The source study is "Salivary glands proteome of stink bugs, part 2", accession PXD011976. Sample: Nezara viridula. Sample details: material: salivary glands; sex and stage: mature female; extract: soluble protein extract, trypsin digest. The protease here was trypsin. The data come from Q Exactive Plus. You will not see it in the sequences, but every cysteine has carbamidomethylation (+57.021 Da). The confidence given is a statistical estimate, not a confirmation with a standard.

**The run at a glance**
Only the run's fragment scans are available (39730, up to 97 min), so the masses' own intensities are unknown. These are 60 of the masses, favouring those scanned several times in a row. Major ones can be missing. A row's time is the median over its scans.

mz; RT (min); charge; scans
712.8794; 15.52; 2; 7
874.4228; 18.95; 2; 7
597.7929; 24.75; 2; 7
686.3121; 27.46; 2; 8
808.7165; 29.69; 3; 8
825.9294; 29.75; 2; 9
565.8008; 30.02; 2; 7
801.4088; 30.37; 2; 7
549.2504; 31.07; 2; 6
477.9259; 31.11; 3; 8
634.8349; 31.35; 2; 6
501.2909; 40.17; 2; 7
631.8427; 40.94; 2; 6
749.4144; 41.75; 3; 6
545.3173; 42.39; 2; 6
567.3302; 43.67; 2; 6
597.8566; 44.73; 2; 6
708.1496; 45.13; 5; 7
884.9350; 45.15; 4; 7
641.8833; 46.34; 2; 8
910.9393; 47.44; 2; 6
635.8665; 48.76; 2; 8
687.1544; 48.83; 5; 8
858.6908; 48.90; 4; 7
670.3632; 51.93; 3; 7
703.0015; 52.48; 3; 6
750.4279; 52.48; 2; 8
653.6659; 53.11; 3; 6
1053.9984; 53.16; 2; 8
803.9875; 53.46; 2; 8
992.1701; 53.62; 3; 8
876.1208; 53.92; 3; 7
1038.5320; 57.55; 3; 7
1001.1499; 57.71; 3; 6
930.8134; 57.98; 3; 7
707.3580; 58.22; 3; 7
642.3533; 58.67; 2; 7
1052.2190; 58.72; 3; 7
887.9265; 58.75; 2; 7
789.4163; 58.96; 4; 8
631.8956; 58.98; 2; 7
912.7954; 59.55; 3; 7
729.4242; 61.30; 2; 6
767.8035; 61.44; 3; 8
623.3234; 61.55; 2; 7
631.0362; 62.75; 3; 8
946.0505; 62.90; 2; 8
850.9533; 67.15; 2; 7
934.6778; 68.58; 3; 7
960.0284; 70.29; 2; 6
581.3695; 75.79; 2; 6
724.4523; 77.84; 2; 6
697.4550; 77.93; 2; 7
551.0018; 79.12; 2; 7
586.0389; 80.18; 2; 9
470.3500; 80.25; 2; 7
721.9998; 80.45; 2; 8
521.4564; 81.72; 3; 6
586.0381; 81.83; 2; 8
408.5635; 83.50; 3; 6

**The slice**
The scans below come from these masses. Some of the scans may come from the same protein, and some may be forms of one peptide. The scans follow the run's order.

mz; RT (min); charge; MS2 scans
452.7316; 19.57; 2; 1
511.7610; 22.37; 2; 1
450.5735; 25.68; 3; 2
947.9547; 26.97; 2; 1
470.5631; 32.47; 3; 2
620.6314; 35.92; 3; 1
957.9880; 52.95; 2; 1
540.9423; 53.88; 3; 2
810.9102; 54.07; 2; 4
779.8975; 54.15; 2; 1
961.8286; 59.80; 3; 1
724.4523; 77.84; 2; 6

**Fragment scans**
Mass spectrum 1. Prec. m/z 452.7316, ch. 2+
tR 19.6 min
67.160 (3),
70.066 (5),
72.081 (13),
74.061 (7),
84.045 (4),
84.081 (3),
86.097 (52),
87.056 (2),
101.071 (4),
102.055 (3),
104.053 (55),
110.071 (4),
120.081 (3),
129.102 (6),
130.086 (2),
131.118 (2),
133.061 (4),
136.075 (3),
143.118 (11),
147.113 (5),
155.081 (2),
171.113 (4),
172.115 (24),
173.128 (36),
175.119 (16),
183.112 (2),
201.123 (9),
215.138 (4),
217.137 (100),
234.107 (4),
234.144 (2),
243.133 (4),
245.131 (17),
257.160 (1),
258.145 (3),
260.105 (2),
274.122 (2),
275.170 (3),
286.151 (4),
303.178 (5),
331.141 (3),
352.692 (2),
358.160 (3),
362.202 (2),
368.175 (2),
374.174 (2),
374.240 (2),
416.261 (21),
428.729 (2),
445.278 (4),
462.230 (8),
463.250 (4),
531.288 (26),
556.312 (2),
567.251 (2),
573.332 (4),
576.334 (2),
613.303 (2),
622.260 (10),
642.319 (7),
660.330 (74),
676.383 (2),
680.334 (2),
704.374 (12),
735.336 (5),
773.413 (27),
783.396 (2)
Sequences that fit:
1. MLEDIQR: 99%
Identified fragments: imm. E-H2O (84.05), imm. L/I (86.10), imm. Q (101.07), imm. E (102.06), imm. M (104.05), y1 (175.12), int LE-CO (215.14), a2 (217.14), int LE (243.13), b2 (245.13), y2-NH3 (286.15), y2 (303.18), int LED (358.16), b3 (374.17), y3 (416.26), y4 (531.29), y5-H2O (642.32), y5 (660.33), y6 (773.41)
Further peaks fit a co-eluting peptide: SIMQAVQK, 2+, precursor 452.75. Ions: y1 (147.11), b2 (201.12), y2 (275.17), y3 (374.24), y4 (445.28), y5 (573.33), y6 (704.37)

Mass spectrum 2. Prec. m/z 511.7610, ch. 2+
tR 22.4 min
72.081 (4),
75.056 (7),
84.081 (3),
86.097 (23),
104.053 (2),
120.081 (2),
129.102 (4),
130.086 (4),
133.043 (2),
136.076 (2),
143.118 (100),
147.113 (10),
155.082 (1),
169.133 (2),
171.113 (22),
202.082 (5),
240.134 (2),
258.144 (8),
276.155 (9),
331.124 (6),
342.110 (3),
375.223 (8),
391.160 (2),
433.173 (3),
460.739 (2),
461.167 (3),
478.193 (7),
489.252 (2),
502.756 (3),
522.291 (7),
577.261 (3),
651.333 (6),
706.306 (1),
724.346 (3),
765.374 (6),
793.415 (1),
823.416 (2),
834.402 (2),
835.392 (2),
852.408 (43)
Sequences that fit:
1. GISNEFVEK: 99%
Identified fragments: imm. V (72.08), imm. K-NH3 (84.08), imm. L/I (86.10), imm. F (120.08), y1-H2O (129.10), y1-NH3 (130.09), a2 (143.12), y1 (147.11), b2 (171.11), int SN (202.08), b3-H2O (240.13), b3 (258.14), y2 (276.16), int SNE (331.12), y3 (375.22), int NEF (391.16), int SNEF (478.19), precursor-H2O++ (502.76), y4 (522.29), y5 (651.33), y6 (765.37), y7-H2O (834.40), y7 (852.41)

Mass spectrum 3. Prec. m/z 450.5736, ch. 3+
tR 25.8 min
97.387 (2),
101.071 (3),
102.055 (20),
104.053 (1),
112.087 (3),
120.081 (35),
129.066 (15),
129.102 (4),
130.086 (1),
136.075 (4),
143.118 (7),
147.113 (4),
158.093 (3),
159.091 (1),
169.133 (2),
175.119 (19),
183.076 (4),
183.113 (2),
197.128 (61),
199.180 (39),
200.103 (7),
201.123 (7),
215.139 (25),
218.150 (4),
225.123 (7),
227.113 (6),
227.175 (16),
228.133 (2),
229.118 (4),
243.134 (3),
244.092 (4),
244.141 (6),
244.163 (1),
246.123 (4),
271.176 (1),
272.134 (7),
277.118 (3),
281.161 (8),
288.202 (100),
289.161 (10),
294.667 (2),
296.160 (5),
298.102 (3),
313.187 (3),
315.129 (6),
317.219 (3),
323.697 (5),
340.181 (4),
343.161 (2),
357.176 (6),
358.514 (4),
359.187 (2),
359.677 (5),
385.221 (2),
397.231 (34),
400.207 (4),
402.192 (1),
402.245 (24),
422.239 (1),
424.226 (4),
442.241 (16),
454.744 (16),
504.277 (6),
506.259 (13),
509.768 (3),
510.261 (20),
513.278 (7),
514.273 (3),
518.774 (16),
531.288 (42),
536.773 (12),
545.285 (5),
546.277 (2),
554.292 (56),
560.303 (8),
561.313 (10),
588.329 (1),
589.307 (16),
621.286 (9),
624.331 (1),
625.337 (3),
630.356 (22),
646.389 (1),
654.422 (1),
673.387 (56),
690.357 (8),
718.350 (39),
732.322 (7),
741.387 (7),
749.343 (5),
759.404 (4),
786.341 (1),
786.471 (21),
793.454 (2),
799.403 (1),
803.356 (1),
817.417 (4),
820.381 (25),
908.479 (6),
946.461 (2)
Sequences that fit:
1. SRPTFEVEINR selected as M+2: 99%
Identified fragments: imm. E (102.06), imm. R-NH3 (112.09), imm. F (120.08), y1-NH3 (158.09), y1 (175.12), b2-NH3 (227.11), b2 (244.14), y2-NH3 (272.13), y2 (289.16), int EIN (357.18), b6++ (359.68), y3-NH3 (385.22), b7-H2O++ (400.21), y3 (402.25), b4-H2O (424.23), b4 (442.24), y4-H2O (513.28), y4 (531.29), a5 (561.31), b5 (589.31), y5 (630.36), a6 (690.36), b6 (718.35), y6-H2O (741.39), y6 (759.40), b7-H2O (799.40), b7 (817.42), b8 (946.46)

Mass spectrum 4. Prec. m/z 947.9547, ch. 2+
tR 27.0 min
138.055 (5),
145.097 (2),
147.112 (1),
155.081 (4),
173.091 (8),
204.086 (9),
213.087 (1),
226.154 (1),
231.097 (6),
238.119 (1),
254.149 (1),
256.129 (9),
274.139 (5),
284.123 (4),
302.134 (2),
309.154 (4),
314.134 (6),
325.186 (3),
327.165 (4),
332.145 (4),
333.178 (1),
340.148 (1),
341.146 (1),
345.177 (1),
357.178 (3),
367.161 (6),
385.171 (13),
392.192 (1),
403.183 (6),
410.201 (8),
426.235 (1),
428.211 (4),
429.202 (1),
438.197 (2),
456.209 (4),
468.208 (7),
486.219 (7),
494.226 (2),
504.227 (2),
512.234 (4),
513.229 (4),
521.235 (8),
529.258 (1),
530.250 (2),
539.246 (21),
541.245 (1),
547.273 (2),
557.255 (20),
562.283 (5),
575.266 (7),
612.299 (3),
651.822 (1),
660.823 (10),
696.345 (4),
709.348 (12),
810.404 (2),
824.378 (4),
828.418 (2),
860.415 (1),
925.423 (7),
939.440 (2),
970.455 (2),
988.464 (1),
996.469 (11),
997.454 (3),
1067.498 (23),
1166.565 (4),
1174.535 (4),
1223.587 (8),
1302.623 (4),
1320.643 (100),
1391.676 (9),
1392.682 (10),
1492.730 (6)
Sequences that fit:
1. TATETAPGVAATDFTQGEK: 99%
Identified fragments: a2 (145.10), y1 (147.11), b2-H2O (155.08), b2 (173.09), int TE-H2O (213.09), int TE (231.10), int PGV (254.15), b3-H2O (256.13), b3 (274.14), int ATE-H2O (284.12), int ATE (302.13), int TET-H2O (314.13), int APGV (325.19), int TAPG (327.17), int TET (332.15), y3 (333.18), b4-H2O (385.17), b4 (403.18), b5-H2O (486.22), b5 (504.23), a6 (547.27), b6-H2O (557.26), y5 (562.28), b6 (575.27), y12++ (612.30), y13-H2O++ (651.82), y13++ (660.82), y14++ (696.35), y6 (709.35), b9-H2O (810.40), y7 (824.38), b9 (828.42), y8 (925.42), precursor-NH3++ (939.44), y9 (996.47), y10 (1067.50), y11 (1166.57), y12 (1223.59), y13-H2O (1302.62), y13 (1320.64), y14 (1391.68), y14 isotope (1392.68), y15 (1492.73)

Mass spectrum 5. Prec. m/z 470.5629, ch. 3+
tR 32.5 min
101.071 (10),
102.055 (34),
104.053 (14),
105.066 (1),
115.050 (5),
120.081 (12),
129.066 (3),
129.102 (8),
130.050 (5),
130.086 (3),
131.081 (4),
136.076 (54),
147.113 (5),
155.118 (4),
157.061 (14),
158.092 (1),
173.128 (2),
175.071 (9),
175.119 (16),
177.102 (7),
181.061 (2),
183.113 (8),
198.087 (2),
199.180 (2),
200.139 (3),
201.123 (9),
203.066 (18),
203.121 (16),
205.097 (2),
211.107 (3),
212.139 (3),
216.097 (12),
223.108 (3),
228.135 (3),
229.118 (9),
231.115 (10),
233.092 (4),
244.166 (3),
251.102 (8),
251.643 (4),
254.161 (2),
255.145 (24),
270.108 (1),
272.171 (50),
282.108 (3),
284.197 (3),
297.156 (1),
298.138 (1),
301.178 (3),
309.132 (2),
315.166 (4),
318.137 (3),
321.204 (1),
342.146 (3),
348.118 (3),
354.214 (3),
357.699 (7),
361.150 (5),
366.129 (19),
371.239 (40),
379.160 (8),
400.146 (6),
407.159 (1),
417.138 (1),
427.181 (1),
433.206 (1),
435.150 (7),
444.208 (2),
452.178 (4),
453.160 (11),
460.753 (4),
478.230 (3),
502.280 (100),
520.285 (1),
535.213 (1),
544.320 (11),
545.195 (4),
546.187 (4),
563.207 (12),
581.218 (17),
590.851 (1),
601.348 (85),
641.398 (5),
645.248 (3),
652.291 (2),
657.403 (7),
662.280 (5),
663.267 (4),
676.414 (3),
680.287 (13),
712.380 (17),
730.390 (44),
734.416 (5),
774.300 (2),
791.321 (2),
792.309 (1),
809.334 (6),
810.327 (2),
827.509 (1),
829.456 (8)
Sequences that fit: none found

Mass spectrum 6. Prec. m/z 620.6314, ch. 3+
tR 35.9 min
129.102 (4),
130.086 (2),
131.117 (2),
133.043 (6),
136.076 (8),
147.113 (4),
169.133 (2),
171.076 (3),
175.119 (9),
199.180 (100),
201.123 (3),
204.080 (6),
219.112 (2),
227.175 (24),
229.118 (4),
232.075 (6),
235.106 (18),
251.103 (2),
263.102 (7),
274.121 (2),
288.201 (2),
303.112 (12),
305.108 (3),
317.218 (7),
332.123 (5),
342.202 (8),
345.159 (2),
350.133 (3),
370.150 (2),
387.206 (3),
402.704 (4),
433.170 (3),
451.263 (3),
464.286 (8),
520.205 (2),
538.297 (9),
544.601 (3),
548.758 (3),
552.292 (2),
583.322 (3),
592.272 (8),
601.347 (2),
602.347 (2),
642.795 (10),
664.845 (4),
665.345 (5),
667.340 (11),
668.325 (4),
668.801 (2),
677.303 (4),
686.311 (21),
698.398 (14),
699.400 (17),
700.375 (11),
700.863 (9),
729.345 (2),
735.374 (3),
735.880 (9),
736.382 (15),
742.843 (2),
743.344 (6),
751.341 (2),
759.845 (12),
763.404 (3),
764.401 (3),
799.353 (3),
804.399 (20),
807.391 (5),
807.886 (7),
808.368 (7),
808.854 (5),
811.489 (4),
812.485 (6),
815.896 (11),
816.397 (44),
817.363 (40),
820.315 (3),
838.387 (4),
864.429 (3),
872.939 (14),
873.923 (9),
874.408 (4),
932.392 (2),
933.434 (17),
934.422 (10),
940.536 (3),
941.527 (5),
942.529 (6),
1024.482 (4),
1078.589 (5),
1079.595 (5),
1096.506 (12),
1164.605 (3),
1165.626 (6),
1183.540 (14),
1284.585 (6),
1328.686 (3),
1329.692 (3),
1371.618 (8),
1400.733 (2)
Sequences that fit:
1. LIDFSTSYEHESYIR: 99%
Identified fragments: imm. Y (136.08), y1 (175.12), a2 (199.18), int ID-CO (201.12), b2 (227.18), int ID (229.12), int FS (235.11), int SY (251.10), int DF (263.10), y2 (288.20), int DFS-H2O (332.12), b3 (342.20), int DFS (350.13), y6++ (402.70), y3 (451.26), y4 (538.30), y8++ (548.76), y9++ (592.27), y10++ (642.80), y5 (667.34), y11-H2O++ (677.30), y11++ (686.31), y12++ (759.85), y6 (804.40), y13-NH3++ (808.85), y13++ (817.36), y7 (933.43), y8 (1096.51), y9 (1183.54), y10 (1284.59), y11 (1371.62)
Further peaks fit a co-eluting peptide: ILCAAYSHELPHFGIK, 3+, precursor 619.32. Ions: y1 (147.11), y3 (317.22), b3 (387.21), y4 (464.29), y5 (601.35), y6 (698.40)

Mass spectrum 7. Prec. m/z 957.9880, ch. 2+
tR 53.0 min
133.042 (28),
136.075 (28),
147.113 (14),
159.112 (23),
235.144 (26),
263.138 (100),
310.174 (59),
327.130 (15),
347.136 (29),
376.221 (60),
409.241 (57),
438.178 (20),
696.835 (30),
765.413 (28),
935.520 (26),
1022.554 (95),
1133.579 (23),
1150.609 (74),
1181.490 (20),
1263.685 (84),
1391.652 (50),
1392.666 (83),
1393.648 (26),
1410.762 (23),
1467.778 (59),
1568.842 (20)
Sequences that fit:
1. SVCTGFLQSAVQDIVYK: 99%
Identified fragments: imm. C(cam) (133.04), imm. Y (136.08), y1 (147.11), a2 (159.11), int VY-CO (235.14), int VY (263.14), y2 (310.17), b3 (347.14), int IVY (376.22), y3 (409.24), y6 (765.41), y8 (935.52), y9 (1022.55), y10-NH3 (1133.58), y10 (1150.61), y11 (1263.69), b13 (1393.65), y12 (1410.76), y13 (1467.78), y14 (1568.84)

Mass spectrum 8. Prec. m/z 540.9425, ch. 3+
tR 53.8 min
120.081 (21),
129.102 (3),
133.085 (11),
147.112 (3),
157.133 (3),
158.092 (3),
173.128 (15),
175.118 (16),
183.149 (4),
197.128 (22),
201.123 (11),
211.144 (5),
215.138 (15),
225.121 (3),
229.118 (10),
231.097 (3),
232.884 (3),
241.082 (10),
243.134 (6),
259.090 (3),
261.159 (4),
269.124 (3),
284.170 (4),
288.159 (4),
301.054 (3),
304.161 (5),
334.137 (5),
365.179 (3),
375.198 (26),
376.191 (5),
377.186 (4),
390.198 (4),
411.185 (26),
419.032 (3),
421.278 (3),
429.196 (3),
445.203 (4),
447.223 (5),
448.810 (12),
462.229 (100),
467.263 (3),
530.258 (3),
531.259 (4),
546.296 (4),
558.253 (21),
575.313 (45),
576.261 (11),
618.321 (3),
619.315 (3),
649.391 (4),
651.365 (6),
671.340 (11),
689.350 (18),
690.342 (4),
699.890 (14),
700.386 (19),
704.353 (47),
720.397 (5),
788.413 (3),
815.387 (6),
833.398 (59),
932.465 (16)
Sequences that fit:
1. ELADFLVEEISAER: 99%
Identified fragments: imm. F (120.08), y1-NH3 (158.09), int IS-CO (173.13), y1 (175.12), int IS (201.12), a2 (215.14), b2-H2O (225.12), int VE (229.12), int EE-CO (231.10), int EE-H2O (241.08), b2 (243.13), int EE (259.09), int FL (261.16), y5++ (288.16), y2 (304.16), int ADF (334.14), y3 (375.20), b4-H2O (411.19), b4 (429.20), y4-NH3 (445.20), int LADF (447.22), y4 (462.23), b5-H2O (558.25), y5 (575.31), b5 (576.26), b6-H2O (671.34), b6 (689.35), y6 (704.35), b7 (788.41), y7-H2O (815.39), y7 (833.40), y8 (932.47)

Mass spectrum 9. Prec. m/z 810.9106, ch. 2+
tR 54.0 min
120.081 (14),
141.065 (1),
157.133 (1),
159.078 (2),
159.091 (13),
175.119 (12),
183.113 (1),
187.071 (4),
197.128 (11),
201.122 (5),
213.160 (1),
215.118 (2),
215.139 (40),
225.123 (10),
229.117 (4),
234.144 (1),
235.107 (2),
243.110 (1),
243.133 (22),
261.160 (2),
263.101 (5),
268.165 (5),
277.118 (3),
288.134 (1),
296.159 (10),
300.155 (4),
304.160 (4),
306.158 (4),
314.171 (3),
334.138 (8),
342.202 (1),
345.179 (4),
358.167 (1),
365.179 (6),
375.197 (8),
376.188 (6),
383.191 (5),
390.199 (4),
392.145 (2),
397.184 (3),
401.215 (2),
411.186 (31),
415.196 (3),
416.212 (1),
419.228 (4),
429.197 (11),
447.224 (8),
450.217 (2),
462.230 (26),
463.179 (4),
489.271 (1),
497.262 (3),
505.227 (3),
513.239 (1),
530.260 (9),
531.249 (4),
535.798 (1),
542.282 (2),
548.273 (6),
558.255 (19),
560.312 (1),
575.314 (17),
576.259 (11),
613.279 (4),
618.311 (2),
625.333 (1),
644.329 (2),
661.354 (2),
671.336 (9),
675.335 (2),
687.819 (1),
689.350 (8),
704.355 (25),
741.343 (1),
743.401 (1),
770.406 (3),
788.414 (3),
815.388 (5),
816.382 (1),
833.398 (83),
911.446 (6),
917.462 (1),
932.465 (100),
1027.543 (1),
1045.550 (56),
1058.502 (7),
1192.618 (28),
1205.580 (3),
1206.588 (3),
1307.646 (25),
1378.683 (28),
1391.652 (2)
The same neutral mass as scan 8, in a different charge state and at about the same time. Recurring here: scan 8's y1, y2, y3, y4, y5, y6, y7 and y8.
Sequences that fit:
1. ELADFLVEEISAER: 99%
Identified fragments: imm. F (120.08), int SA-H2O (141.07), int SA (159.08), y1 (175.12), int IS-H2O (183.11), int AD (187.07), int IS (201.12), int LV (213.16), a2 (215.14), b2-H2O (225.12), int VE (229.12), int DF-CO (235.11), b2 (243.13), int FL (261.16), int DF (263.10), b3-H2O (296.16), int LAD (300.16), y2 (304.16), b3 (314.17), int ADF (334.14), int LVE (342.20), y3 (375.20), int DFL (376.19), b4-H2O (411.19), b4 (429.20), int LADF (447.22), y4 (462.23), int FLVE (489.27), b5-H2O (558.26), y5 (575.31), a6 (661.35), b6-H2O (671.34), b6 (689.35), y6 (704.36), b7-H2O (770.41), b7 (788.41), y7-H2O (815.39), y7 (833.40), b8 (917.46), y8 (932.47), y9-H2O (1027.54), y9 (1045.55), y10 (1192.62), y11 (1307.65), y12 (1378.68)

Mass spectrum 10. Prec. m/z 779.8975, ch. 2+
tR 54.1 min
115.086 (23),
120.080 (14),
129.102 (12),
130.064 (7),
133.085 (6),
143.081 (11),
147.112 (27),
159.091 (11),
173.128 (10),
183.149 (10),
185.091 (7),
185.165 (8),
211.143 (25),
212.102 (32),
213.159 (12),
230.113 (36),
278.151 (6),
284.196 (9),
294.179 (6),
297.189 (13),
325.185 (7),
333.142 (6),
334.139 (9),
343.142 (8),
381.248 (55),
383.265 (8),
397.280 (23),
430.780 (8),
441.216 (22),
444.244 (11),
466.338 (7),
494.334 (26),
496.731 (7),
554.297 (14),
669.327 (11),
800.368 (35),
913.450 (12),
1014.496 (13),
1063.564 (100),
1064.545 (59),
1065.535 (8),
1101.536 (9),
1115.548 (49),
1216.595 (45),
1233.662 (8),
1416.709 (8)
Sequences that fit:
1. AASLTTTLMDLYMK: 99%
Identified fragments: a2 (115.09), y1-H2O (129.10), b2 (143.08), y1 (147.11), b3-H2O (212.10), b3 (230.11), y2 (278.15), b4-H2O (325.19), y3 (441.22), b5 (444.24), y4 (554.30), y5 (669.33), y6 (800.37), y7 (913.45), y8 (1014.50), y9 (1115.55), y10 (1216.60), y12 (1416.71)

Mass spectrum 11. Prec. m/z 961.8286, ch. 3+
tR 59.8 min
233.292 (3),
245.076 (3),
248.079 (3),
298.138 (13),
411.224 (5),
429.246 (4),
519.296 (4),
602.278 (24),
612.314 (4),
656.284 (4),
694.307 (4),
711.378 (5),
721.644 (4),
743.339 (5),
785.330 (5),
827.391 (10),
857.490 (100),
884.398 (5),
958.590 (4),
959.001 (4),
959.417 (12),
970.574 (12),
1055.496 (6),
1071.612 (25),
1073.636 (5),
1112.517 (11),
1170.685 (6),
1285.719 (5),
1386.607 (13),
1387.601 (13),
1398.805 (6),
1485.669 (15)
Sequences that fit:
1. LTSQGDPGADLSDEVIDVTIPIQCLVK: 90%
Identified fragments: int DE (245.08), y7++ (429.25), y4 (519.30), b6 (602.28), int PIQCL (612.31), b9 (827.39), y7 (857.49), y8 (970.57), b11 (1055.50), y9 (1071.61), y10 (1170.69), y11 (1285.72), b14 (1386.61), b14 isotope (1387.60), y12 (1398.81), b15 (1485.67)

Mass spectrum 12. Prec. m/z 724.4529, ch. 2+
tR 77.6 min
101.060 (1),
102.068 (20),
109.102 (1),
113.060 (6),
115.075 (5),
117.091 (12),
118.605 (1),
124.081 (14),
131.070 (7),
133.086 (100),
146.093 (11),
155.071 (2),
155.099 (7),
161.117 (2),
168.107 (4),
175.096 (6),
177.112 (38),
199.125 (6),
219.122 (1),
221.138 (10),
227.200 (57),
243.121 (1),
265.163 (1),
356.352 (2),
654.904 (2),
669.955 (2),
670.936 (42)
Sequences that fit: unidentified

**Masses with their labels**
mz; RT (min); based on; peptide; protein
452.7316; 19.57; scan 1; MLEDIQR; Complement component 1 Q subcomponent-binding protein, mitochondrial (A0A9P0HMF4)
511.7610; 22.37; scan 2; GISNEFVEK; Complement component 1 Q subcomponent-binding protein, mitochondrial (A0A9P0HMF4)
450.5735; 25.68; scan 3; SRPTFEVEINR selected as M+2; Complement component 1 Q subcomponent-binding protein, mitochondrial (A0A9P0HMF4)
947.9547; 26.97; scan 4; TATETAPGVAATDFTQGEK; Complement component 1 Q subcomponent-binding protein, mitochondrial (A0A9P0HMF4)
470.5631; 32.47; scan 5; not assigned; -
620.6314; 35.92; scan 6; LIDFSTSYEHESYIR; Complement component 1 Q subcomponent-binding protein, mitochondrial (A0A9P0HMF4)
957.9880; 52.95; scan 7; SVCTGFLQSAVQDIVYK; Ras GTPase-activating protein 1 (A0A9P0MNT4)
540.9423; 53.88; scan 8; ELADFLVEEISAER; Complement component 1 Q subcomponent-binding protein, mitochondrial (A0A9P0HMF4)
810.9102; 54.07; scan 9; ELADFLVEEISAER; Complement component 1 Q subcomponent-binding protein, mitochondrial (A0A9P0HMF4)
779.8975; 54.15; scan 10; AASLTTTLMDLYMK; Ras GTPase-activating protein 1 (A0A9P0MNT4)
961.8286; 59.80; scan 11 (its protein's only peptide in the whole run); LTSQGDPGADLSDEVIDVTIPIQCLVK; J domain-containing protein (A0A9P0H4K0) (rests on one peptide)
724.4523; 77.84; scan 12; likely an ethoxylated polymer, in a series with steps of C2H4O; -

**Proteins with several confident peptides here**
- Scans 1, 2, 3, 4, 6, 8 and 9: 6 peptides of Complement component 1 Q subcomponent-binding protein, mitochondrial (NEZAVI_LOCUS13643, A0A9P0HMF4). These scans cover residues 77-109, 177-187 and 256-286 of its 291 residues.
- Scans 7 and 10: 2 peptides of Ras GTPase-activating protein 1 (NEZAVI_LOCUS7088, A0A9P0MNT4). These scans cover residues 676-706 of its 928 residues.